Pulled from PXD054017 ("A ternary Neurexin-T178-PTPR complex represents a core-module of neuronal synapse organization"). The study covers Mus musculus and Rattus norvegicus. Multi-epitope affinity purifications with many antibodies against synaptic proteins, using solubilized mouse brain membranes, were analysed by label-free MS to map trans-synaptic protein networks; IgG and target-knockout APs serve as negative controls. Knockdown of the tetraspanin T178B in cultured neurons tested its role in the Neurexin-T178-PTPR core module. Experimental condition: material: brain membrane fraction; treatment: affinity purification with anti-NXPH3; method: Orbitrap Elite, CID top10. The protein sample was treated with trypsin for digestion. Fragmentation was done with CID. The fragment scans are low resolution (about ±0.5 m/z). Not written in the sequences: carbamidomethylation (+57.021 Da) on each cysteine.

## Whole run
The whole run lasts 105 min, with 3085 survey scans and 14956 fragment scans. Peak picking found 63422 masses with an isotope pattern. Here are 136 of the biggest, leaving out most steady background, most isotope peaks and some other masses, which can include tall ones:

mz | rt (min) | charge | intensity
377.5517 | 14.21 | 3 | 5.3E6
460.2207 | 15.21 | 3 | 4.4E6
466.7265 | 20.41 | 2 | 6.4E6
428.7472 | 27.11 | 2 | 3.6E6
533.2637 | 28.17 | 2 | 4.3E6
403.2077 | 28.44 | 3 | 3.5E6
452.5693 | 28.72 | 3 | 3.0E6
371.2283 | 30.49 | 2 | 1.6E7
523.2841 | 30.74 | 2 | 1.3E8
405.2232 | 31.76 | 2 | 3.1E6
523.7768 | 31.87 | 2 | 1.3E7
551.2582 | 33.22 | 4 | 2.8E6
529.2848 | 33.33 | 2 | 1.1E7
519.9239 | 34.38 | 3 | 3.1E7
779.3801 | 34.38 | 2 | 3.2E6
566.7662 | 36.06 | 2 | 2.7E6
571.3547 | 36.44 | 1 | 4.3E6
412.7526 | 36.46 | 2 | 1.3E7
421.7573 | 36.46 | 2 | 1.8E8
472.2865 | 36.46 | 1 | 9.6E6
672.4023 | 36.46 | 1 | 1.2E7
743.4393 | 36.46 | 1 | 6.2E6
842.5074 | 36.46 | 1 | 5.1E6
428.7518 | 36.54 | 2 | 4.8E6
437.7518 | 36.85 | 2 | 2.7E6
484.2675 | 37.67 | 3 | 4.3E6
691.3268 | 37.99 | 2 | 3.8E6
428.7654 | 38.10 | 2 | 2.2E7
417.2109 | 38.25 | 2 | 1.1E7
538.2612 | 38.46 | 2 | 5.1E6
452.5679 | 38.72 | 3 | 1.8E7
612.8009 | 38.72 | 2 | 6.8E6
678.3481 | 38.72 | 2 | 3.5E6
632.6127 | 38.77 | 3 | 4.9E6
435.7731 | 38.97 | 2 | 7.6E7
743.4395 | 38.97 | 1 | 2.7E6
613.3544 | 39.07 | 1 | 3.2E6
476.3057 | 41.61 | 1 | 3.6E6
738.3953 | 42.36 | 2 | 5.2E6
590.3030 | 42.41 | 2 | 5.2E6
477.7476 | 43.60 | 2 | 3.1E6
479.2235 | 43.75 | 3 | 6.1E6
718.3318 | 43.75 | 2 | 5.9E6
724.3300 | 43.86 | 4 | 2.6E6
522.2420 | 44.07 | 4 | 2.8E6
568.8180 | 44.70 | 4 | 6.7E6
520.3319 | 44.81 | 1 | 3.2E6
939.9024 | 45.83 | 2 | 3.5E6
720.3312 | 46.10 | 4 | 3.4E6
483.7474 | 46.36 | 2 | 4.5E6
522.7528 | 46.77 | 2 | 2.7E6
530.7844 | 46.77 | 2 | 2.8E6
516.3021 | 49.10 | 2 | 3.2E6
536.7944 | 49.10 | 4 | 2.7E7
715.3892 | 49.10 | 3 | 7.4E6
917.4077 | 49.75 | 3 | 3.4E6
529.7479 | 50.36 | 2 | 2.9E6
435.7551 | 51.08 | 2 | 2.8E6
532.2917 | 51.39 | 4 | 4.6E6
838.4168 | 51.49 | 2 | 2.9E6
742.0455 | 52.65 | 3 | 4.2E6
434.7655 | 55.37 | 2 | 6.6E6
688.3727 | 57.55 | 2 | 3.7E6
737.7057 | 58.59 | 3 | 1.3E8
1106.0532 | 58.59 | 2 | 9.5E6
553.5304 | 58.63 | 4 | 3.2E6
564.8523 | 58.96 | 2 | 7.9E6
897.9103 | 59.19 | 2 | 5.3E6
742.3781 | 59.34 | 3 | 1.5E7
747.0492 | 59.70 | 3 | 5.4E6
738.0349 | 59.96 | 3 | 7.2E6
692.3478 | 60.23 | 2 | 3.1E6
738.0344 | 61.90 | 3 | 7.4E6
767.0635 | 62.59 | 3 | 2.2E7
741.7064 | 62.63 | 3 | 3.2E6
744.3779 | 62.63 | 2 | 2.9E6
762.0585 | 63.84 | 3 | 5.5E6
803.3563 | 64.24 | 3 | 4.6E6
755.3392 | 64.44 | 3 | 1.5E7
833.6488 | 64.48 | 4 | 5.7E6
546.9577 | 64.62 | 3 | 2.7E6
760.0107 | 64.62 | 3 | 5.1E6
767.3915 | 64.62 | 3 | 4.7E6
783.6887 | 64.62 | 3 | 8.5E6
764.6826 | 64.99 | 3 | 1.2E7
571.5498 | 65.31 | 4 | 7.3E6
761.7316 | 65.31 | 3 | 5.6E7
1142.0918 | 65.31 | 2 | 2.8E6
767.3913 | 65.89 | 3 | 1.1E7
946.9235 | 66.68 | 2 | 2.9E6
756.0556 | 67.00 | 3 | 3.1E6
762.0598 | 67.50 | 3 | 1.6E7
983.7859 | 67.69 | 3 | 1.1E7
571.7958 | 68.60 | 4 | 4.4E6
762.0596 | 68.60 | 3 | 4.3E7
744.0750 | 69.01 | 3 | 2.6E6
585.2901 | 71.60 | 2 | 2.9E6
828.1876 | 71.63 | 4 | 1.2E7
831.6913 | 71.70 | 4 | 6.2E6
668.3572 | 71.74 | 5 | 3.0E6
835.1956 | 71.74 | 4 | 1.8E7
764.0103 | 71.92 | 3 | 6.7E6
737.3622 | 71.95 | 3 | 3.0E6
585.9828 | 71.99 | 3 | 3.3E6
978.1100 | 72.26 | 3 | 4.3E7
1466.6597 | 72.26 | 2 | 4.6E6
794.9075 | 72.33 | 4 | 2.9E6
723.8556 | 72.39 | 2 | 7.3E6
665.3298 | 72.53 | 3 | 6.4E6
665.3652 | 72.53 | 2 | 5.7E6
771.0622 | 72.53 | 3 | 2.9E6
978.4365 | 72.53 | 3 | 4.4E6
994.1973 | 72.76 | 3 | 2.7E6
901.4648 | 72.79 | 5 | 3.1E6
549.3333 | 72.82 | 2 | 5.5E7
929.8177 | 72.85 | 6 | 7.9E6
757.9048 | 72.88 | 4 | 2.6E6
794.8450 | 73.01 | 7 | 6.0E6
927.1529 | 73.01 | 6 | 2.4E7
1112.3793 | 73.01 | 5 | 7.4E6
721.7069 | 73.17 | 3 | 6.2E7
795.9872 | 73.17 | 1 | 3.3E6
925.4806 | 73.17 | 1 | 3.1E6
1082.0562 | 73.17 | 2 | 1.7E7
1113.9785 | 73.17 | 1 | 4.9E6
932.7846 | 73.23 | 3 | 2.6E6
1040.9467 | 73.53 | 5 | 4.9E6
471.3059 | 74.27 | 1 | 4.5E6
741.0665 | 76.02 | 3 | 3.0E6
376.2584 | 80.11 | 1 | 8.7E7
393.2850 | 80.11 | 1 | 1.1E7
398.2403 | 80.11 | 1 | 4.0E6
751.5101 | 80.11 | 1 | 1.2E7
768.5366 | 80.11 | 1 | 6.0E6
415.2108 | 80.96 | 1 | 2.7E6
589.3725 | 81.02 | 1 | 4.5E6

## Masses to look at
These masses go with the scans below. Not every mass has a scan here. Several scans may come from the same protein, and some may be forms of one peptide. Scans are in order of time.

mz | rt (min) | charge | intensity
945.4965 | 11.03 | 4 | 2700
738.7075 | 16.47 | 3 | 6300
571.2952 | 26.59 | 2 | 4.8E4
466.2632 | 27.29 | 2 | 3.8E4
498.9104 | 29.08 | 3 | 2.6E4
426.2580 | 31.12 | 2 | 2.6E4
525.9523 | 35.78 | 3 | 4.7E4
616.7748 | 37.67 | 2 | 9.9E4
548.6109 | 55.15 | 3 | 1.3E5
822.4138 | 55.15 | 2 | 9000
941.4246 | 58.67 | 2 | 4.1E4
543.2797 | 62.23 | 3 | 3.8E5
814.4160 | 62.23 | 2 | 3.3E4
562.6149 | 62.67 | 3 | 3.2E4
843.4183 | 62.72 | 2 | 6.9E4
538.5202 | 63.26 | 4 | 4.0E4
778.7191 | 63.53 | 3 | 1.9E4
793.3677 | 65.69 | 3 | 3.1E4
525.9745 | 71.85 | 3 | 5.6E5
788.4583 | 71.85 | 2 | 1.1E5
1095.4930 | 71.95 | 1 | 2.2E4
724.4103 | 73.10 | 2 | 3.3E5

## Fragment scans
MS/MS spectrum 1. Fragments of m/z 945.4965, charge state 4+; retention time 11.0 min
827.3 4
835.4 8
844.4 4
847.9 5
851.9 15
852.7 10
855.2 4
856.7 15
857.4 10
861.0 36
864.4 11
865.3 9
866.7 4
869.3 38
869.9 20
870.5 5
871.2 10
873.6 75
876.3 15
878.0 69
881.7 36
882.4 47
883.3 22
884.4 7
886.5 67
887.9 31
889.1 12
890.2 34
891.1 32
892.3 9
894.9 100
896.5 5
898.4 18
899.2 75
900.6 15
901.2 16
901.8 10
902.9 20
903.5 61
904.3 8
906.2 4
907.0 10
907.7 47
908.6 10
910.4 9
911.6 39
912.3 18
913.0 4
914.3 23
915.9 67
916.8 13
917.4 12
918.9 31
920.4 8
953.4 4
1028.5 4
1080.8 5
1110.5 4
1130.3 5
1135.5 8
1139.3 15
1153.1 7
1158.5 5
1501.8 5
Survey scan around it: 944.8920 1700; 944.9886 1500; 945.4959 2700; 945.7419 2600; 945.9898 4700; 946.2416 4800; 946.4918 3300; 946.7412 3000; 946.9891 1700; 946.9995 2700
Annotated peaks: nothing assigned
Putative peptide: not identified

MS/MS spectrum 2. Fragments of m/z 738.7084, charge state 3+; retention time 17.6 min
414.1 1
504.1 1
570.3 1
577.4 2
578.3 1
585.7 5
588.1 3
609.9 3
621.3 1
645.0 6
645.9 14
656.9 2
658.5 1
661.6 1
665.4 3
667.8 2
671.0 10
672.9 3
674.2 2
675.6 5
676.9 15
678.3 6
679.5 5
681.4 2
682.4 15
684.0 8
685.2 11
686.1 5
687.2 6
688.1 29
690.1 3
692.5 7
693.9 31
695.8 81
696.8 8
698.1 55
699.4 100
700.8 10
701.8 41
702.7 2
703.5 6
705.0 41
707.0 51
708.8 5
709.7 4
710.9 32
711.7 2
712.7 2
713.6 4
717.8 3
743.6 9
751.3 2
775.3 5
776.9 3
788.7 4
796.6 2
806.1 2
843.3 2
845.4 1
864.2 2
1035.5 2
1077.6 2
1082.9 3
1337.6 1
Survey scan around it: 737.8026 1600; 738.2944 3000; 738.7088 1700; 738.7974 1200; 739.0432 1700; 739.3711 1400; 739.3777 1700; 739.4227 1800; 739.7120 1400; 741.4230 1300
Annotated peaks: nothing assigned
Putative peptide: none found

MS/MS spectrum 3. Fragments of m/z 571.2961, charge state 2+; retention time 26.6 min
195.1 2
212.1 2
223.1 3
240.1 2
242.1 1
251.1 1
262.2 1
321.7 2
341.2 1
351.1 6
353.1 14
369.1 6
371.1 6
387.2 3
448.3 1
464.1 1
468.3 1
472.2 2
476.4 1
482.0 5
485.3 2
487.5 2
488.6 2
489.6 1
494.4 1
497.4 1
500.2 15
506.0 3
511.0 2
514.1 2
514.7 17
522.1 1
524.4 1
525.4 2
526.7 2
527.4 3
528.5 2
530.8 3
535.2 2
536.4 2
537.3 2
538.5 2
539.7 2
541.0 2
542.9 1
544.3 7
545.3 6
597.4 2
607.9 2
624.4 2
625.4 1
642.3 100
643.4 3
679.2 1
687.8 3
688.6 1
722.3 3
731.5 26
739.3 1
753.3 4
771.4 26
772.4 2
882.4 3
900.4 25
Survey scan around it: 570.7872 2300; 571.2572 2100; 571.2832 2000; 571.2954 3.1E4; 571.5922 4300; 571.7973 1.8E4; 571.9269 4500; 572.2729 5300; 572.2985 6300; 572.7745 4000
Annotated peaks:
y6 642.3
y6²⁺ 321.7
y7 +E 771.4
y8 +E 900.4
y9²⁺ +K 514.7
b3 +[Acetyl]-AKE 371.1
b4 +E 500.2
y8-H2O 882.4
b3-H2O 353.1
a4 472.2
y6 13C 643.4
y7 13C 772.4
Putative peptide: [Acetyl]-AKEEPPSVSR (high, 99%)

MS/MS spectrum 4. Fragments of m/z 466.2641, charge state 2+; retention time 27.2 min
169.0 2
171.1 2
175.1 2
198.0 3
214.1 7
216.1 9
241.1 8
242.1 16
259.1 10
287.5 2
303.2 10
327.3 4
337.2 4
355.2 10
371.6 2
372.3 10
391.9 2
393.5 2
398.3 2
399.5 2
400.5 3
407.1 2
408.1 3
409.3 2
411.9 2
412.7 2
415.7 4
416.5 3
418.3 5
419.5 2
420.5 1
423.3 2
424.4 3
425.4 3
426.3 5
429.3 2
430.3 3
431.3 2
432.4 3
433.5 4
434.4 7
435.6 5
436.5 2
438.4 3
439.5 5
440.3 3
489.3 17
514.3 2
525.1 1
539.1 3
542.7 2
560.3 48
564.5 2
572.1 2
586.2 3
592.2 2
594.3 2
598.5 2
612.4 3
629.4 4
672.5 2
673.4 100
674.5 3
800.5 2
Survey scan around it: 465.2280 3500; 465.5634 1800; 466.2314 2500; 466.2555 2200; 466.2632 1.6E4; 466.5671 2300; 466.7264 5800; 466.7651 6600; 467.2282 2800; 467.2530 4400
Annotated peaks:
y3 +VGK 303.2
y4 +D 418.3
y5 +A 489.3
y6 +A 560.3
y7 +L 673.4
b2 +TR[Deamidated] 259.1
b3 +L 372.3
b6 +AAD 629.4
b2-H2O 241.1
b2-NH3 242.1
b3-NH3 355.2
b4-NH3 426.3
b6-NH3 612.4
y7 13C 674.5
Putative peptide: TR[Deamidated]LAADVGK (fairly high, 90%)

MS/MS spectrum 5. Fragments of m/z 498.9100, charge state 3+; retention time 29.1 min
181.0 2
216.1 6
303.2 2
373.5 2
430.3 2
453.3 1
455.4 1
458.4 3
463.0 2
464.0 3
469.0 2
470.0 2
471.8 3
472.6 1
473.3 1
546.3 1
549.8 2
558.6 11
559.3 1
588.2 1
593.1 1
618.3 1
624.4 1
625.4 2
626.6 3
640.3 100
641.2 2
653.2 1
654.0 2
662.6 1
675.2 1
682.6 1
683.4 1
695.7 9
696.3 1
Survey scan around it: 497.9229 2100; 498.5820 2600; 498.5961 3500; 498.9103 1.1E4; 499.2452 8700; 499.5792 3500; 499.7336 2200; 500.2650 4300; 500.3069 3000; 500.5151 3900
Annotated peaks:
y2 +KR 303.2
y10²⁺ 640.3
b2 +SK 216.1
y11-H2O²⁺ or y11-NH3²⁺ 695.7
Putative peptide: SKQQCVQDSMKR (low, 45%)

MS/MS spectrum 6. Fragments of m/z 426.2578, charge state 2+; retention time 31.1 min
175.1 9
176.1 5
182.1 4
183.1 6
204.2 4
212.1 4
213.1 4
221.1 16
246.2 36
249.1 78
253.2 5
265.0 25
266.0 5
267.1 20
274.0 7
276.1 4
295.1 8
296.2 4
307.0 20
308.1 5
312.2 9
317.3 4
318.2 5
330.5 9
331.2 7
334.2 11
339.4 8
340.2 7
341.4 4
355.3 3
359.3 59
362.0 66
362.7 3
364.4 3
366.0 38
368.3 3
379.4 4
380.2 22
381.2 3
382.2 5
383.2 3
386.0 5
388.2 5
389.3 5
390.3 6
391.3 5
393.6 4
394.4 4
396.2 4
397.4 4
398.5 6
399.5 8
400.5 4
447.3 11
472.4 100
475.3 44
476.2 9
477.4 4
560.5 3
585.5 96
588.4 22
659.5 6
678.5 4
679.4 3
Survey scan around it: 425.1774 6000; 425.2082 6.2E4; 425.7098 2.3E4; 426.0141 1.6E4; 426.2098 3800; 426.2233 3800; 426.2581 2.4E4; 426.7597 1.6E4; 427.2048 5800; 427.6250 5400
Annotated peaks: nothing assigned
Putative peptide: unidentified

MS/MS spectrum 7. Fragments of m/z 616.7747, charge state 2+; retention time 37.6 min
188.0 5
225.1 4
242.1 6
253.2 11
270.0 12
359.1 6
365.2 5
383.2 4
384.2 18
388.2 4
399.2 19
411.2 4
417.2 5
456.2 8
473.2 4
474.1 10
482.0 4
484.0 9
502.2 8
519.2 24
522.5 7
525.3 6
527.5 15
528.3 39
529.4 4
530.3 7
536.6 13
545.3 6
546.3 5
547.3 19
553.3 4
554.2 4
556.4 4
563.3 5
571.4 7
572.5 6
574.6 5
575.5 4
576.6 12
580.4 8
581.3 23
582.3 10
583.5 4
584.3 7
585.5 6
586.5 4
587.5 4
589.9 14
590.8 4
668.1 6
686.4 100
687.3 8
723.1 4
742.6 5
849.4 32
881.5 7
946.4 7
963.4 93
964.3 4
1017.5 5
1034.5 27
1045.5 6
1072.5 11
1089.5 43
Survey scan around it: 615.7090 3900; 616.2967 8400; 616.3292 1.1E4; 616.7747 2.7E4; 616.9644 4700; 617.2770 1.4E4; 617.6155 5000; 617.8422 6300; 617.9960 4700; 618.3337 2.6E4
Annotated peaks: nothing assigned
Putative peptide: none found

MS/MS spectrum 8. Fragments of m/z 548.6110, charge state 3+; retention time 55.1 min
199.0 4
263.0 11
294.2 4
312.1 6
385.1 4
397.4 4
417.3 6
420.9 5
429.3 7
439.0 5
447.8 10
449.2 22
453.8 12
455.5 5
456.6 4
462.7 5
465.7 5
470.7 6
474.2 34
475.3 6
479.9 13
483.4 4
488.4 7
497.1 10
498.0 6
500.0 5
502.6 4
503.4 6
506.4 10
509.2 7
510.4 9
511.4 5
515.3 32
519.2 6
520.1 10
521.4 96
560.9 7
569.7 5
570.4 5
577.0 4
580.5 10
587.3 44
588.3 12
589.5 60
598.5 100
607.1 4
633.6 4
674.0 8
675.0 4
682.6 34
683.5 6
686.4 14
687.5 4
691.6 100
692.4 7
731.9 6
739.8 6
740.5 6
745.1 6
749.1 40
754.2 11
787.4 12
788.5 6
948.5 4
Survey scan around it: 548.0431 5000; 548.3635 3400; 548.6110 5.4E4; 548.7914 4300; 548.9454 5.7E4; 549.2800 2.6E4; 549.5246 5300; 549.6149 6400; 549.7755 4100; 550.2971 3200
Annotated peaks:
y4 417.3
y5 +G 474.2
y6 +I 587.3
y6²⁺ 294.2
y7 +V 686.4
y8 +T 787.4
y12²⁺ 598.5
y13²⁺ +W 691.6
y14²⁺ +D 749.1
b2 +M[Oxidation]D 263.0
b3 +W 449.2
b7²⁺ 429.3
b8²⁺ +T 479.9
y9-H2O²⁺ 453.8
y10-H2O²⁺ 510.4
y12-H2O²⁺ 589.5
y5 13C 475.3
y6 13C 588.3
y7 13C 687.5
y8 13C 788.5
Putative peptide: M[Oxidation]DWGTLHTVIGGVNK (high, 99%)

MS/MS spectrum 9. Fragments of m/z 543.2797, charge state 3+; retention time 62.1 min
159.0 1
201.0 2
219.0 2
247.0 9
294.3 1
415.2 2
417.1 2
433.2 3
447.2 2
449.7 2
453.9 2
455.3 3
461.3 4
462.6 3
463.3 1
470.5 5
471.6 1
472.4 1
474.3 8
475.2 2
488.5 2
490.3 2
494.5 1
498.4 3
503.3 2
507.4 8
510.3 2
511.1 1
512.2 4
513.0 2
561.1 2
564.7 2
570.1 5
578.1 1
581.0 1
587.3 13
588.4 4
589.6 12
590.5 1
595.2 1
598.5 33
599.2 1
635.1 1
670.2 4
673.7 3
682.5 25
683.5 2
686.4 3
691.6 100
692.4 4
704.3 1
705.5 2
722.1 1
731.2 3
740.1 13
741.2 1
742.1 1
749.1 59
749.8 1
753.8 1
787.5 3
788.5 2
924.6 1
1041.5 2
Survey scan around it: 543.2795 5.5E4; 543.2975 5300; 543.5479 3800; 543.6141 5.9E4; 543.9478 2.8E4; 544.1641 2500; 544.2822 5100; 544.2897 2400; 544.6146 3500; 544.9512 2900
Relative to scan 8, this peptide measures about 15.99 Da lighter. Recurring here: that scan's y5, y6, y7, y8, y12²⁺, y13²⁺ and y14²⁺. Moved by the same mass: scan 8's b2 to 247.0, b3 to 433.2.
Annotated peaks:
y5 474.3
y6 +I 587.3
y7 +V 686.4
y8 +T 787.5
y11²⁺ +TLH 570.1
y12²⁺ +G 598.5
y13²⁺ +W 691.6
y13³⁺ 461.3
y14²⁺ +D 749.1
b2 +MD 247.0
b3 +W 433.2
y12-H2O²⁺ 589.6
y13-H2O²⁺ 682.5
y14-H2O²⁺ 740.1
y5 13C 475.2
y6 13C 588.4
y8 13C 788.5
Putative peptide: MDWGTLHTVIGGVNK (high, 99%)

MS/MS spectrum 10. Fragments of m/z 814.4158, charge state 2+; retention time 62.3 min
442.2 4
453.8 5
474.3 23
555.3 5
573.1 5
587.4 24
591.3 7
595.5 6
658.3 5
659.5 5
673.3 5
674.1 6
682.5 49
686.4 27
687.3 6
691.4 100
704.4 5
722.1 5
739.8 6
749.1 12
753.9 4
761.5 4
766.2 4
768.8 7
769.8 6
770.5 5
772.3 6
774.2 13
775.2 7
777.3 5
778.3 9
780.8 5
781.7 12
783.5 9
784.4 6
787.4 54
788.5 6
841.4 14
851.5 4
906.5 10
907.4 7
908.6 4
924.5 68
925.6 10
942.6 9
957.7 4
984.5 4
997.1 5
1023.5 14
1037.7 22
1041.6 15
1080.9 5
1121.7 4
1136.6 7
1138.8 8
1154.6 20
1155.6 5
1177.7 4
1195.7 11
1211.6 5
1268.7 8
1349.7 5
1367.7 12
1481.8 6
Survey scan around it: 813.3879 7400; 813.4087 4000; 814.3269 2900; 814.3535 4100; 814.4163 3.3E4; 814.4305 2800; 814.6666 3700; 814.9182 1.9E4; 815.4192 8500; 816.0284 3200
Same neutral mass as scan 9, in a different charge state and at about the same time. Shared peaks include scan 9's y5, y6, y8, y13²⁺ and y14²⁺.
Annotated peaks:
y5 474.3
y6 +I 587.4
y8 +TV 787.4
y9 +H 924.5
y10 +L 1037.7
y11 +T 1138.8
y12 +G 1195.7
y13²⁺ +W 691.4
y14²⁺ +D 749.1
b5 591.3
b6 +L 704.4
b7 +H 841.4
b8 +T 942.6
b9 +V 1041.6
b10 +I 1154.6
b11 +G 1211.6
b12 +G 1268.7
b13 +V 1367.7
b14 +N 1481.8
y8-NH3 770.5
y9-H2O 906.5
y11-NH3 1121.7
y12-H2O 1177.7
y13-H2O²⁺ 682.5
b9-H2O 1023.5
b10-H2O 1136.6
b13-H2O 1349.7
b6-H2O or y7 686.4
y8 13C 788.5
y9-H2O 13C 907.4
y9 13C 925.6
b10 13C 1155.6
Putative peptide: MDWGTLHTVIGGVNK (high, 99%)

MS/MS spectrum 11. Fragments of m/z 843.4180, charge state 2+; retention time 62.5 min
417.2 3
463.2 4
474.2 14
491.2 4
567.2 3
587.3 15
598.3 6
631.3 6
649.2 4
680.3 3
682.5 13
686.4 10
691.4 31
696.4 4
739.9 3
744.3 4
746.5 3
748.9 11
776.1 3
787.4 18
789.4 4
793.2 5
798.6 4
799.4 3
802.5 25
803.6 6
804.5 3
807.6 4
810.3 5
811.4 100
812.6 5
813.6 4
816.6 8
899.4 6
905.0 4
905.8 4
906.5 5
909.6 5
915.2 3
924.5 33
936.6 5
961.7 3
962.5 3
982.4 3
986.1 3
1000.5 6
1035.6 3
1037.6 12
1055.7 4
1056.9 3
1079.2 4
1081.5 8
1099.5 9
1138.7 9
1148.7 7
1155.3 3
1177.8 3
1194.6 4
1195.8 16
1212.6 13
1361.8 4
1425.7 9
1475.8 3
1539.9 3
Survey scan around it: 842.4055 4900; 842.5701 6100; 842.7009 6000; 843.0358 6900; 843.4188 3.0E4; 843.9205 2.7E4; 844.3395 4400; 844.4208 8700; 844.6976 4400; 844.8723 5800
Relative to scan 8, the neutral mass is about 42.01 Da heavier. The peaks in common include that scan's y4, y6, y7, y8, y13²⁺ and y14²⁺. Moved by the same mass: scan 8's b3 to 491.2.
Annotated peaks:
y4 417.2
y6 +IG 587.3
y7 +V 686.4
y8 +T 787.4
y9 +H 924.5
y10 +L 1037.6
y11 +T 1138.7
y12 +G 1195.8
y13²⁺ +W 691.4
y14²⁺ +D 748.9
b3 +[Acetyl]-M[Oxidation]DW 491.2
b5 +GT 649.2
b7 +LH 899.4
b8 +T 1000.5
b9 +V 1099.5
b10 +I 1212.6
b13 +GGV 1425.7
b14 +N 1539.9
y9-H2O 906.5
y13-H2O²⁺ 682.5
b5-H2O 631.3
b6-H2O 744.3
b8-H2O 982.4
b9-H2O 1081.5
b10-H2O 1194.6
y5 or b3-NH3 474.2
Putative peptide: [Acetyl]-M[Oxidation]DWGTLHTVIGGVNK (high, 99%)

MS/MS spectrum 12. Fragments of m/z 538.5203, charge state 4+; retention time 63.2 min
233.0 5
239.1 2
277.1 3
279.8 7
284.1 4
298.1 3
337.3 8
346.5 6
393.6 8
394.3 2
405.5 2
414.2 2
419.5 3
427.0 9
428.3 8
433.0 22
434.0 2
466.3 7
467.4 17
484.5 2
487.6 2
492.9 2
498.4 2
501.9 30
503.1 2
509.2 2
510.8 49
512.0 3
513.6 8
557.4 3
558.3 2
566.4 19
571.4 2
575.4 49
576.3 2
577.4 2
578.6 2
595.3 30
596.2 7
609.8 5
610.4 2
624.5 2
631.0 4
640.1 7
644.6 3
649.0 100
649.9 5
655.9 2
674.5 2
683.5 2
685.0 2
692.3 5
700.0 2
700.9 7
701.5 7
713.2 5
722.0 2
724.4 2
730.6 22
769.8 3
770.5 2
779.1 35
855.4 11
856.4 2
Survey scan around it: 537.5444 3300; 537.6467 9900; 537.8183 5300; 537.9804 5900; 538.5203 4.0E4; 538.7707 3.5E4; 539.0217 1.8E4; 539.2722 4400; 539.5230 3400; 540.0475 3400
Annotated peaks:
y7²⁺ 467.4
y8²⁺ +S 510.8
y9²⁺ +E 575.4
y10²⁺ +F 649.0
y10³⁺ 433.0
y11²⁺ +Y 730.6
y12²⁺ +P 779.1
b2 +TH 239.1
b4 +NL 466.3
b5 +E 595.3
b6 +P 692.3
b7 +Y 855.4
b7²⁺ 428.3
b8²⁺ +F 501.9
b10²⁺ +ES 609.8
b9²⁺ or y9-H2O²⁺ 566.4
b5 13C 596.2
b7 13C 856.4
Putative peptide: THNLEPYFESFIN[Deamidated]NLRR (medium, 80%) or THNLEPYFESFINN[Deamidated]LRR (very low, 10%)
Same sequence; the site is what is uncertain.

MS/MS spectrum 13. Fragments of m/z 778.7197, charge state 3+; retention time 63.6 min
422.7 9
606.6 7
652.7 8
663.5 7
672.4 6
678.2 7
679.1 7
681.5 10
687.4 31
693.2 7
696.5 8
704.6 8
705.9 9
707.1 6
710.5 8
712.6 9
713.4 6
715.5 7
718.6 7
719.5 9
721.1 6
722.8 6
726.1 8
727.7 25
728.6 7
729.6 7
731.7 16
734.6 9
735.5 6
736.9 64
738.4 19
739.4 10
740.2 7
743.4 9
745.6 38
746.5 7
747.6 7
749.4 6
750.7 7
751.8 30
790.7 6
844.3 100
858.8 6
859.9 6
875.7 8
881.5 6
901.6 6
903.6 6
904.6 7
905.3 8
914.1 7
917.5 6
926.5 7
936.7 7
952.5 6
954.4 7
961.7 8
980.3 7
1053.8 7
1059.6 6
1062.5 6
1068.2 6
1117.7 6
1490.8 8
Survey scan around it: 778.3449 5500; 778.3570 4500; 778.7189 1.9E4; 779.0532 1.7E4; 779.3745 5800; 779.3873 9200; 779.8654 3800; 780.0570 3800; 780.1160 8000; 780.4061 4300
Annotated peaks: nothing assigned
Putative peptide: unidentified

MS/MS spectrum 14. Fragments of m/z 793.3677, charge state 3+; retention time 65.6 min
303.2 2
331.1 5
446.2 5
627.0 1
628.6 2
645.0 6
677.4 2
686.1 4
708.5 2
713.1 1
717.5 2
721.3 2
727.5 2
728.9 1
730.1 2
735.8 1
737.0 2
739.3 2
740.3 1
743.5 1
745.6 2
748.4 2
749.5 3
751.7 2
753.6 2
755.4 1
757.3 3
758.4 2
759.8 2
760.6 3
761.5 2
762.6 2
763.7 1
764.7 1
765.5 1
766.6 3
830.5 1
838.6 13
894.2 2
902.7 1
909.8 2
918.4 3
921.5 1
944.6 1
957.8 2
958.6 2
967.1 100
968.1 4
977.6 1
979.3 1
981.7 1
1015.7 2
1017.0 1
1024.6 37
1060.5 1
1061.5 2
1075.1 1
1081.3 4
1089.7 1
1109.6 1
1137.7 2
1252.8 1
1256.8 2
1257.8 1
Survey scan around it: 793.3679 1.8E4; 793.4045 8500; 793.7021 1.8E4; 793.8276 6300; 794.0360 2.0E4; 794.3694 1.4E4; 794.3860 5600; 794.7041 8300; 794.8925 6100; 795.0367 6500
Annotated peaks:
y9 1137.7
y14²⁺ 838.6
y15²⁺ +C 918.4
y16²⁺ +P 967.1
y16³⁺ 645.0
y17²⁺ +D 1024.6
y18²⁺ +I 1081.3
y18³⁺ 721.3
b3 +CGI 331.1
b4 +D 446.2
y17-H2O²⁺ 1015.7
Putative peptide: CGIDPCPNLVDCFISRPTEK (high, 99%)

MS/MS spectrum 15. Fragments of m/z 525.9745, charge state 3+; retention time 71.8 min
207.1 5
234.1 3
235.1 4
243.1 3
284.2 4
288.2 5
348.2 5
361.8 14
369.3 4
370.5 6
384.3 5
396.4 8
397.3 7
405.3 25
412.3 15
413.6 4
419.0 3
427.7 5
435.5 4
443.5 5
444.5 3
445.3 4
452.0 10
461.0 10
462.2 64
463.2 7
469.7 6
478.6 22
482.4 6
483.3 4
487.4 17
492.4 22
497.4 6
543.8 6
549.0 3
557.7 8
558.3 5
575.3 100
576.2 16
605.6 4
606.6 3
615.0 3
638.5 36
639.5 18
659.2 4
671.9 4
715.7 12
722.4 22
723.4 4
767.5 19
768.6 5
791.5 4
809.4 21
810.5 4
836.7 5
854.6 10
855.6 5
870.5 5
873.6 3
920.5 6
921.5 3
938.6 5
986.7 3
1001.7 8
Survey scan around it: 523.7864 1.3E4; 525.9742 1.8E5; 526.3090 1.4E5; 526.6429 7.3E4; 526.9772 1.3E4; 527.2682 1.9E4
Annotated peaks:
y2 +SK 234.1
y3 +N 348.2
y4 +N 462.2
y5 +L 575.3
y5²⁺ 288.2
y6 +F 722.4
y6²⁺ 361.8
y7 +S 809.4
y7²⁺ 405.3
y8 +E 938.6
b4 412.3
b6 +LL 638.5
b7 +E 767.5
b8 +S 854.6
b9 +F 1001.7
b10²⁺ +L 557.7
b11²⁺ +N 615.0
b12²⁺ +N 671.9
y8-H2O²⁺ 461.0
b9-H2O²⁺ 492.4
b13²⁺ or y13-H2O²⁺ 715.7
y4 13C 463.2
y5 13C 576.2
y6 13C 723.4
b7 13C 768.6
y7 13C 810.5
b8 13C 855.6
Putative peptide: KLGLLLESFLNNSK (high, 99%)

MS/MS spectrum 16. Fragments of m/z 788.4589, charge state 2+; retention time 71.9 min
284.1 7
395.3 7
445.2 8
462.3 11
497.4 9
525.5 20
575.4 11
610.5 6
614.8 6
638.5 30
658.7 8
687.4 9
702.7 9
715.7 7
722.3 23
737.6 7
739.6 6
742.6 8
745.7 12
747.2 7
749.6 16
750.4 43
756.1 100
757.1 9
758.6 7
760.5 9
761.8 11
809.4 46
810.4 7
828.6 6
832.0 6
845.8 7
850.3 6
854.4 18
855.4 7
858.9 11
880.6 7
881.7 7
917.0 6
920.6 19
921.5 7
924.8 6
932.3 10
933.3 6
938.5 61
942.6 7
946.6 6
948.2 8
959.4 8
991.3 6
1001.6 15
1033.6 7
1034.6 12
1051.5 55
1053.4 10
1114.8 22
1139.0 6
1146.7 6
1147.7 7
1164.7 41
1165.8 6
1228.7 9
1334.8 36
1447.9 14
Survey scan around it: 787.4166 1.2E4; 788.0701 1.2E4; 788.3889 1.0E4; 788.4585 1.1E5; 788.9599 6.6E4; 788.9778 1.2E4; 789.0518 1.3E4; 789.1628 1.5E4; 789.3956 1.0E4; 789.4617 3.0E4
The same neutral mass as scan 15, at another charge and at about the same time. Shared peaks include scan 15's b6, b8, b9, y4, y5, y6, y7 and y8.
Annotated peaks:
y4 462.3
y5 +L 575.4
y6 +F 722.3
y7 +S 809.4
y8 +E 938.5
y9 +L 1051.5
y10 +L 1164.7
y12 +GL 1334.8
y13 +L 1447.9
b5 525.5
b6 +L 638.5
b8 +ES 854.4
b9 +F 1001.6
b10 +L 1114.8
b11 +N 1228.7
y4-NH3 445.2
y8-H2O 920.6
y9-H2O 1033.6
y9-NH3 1034.6
y10-H2O 1146.7
y10-NH3 1147.7
b4-NH3 395.3
b7-H2O 749.6
a5 497.4
a6 610.5
a7 739.6
y7 13C 810.4
b8 13C 855.4
y10 13C 1165.8
Putative peptide: KLGLLLESFLNNSK (high, 99%)

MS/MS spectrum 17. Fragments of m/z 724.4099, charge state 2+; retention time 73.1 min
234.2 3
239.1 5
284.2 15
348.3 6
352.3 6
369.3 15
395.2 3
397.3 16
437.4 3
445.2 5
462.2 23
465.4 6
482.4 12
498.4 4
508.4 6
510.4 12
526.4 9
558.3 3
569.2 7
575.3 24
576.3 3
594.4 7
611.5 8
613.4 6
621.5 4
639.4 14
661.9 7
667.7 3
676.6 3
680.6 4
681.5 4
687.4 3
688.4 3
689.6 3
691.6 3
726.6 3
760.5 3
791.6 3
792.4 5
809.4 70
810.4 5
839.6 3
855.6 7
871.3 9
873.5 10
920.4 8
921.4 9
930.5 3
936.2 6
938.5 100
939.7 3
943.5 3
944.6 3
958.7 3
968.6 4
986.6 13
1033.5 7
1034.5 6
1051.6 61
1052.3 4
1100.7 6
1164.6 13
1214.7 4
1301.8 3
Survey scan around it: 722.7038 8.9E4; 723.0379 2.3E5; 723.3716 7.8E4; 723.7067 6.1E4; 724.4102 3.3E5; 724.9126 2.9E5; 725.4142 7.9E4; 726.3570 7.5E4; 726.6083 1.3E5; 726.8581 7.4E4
Against scan 15, the neutral mass is about 128.10 Da lighter. The peaks in common include that scan's y2, y3, y4, y5, y7 and y8. Shifted by that mass: that scan's b4 to 284.2 (b3 here), b6 to 510.4 (b5 here), b7 to 639.4 (b6 here), b8 to 726.6 (b7 here), b9 to 873.5 (b8 here).
Annotated peaks:
y2 +SK 234.2
y3 +N 348.3
y4 +N 462.2
y5 +L 575.3
y7 +SF 809.4
y8 +E 938.5
y9 +L 1051.6
y9²⁺ 526.4
y10 +L 1164.6
b3 +LGL 284.2
b4 +L 397.3
b5 +L 510.4
b6 +E 639.4
b7 +S 726.6
b8 +F 873.5
b9 +L 986.6
b10 +N 1100.7
b11 +N 1214.7
b12 +S 1301.8
y4-NH3 445.2
y5-NH3 558.3
y7-NH3 792.4
y8-H2O 920.4
y8-NH3 921.4
y9-H2O 1033.5
b6-H2O 621.5
b8-H2O 855.6
b9-H2O 968.6
a4 369.3
a5 482.4
a6 611.5
y5 13C 576.3
y7 13C 810.4
y8 13C 939.7
Putative peptide: LGLLLESFLNNSK (high, 99%)

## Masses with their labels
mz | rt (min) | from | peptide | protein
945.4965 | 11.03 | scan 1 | not assigned | -
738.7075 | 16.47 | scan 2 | not assigned | -
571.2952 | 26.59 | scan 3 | [Acetyl]-AKEEPPSVSR | Ldaf1
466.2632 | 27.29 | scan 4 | TR[Deamidated]LAADVGK | Slc25a4 (or a close relative)
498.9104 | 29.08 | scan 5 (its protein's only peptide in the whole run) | SKQQCVQDSMKR (only a guess) | Trim25, if the peptide is right (rests on one peptide)
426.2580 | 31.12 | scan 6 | not assigned | -
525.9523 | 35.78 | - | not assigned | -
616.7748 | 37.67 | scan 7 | not assigned | -
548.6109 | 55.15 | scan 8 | M[Oxidation]DWGTLHTVIGGVNK | Gjb6
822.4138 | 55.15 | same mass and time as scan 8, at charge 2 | M[Oxidation]DWGTLHTVIGGVNK | Gjb6
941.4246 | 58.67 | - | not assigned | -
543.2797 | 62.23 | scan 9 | MDWGTLHTVIGGVNK | Gjb6
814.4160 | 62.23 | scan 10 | MDWGTLHTVIGGVNK | Gjb6
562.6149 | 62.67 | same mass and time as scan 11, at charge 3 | [Acetyl]-M[Oxidation]DWGTLHTVIGGVNK | Gjb6
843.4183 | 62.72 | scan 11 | [Acetyl]-M[Oxidation]DWGTLHTVIGGVNK | Gjb6
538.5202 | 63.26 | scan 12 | THNLEPYFESFIN[Deamidated]NLRR (site uncertain) | KRT1 of Homo sapiens (or a close relative), a contaminant
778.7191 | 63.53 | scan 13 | not assigned | -
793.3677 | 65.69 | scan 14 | CGIDPCPNLVDCFISRPTEK | Gjb6
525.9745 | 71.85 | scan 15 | KLGLLLESFLNNSK | Ldaf1
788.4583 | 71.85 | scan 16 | KLGLLLESFLNNSK | Ldaf1
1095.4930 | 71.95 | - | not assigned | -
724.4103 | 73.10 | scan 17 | LGLLLESFLNNSK | Ldaf1

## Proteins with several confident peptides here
- Scans 3, 15, 16 and 17: 3 peptides of Lipid droplet assembly factor 1 (Ldaf1, Q922Z1). These scans cover residues 2-11 and 19-32 of its 161 residues.
- Scans 8, 9, 10, 11 and 14: 2 peptides of Gap junction beta-6 protein (Gjb6, P70689). These scans cover residues 1-15 and 169-188 of its 261 residues.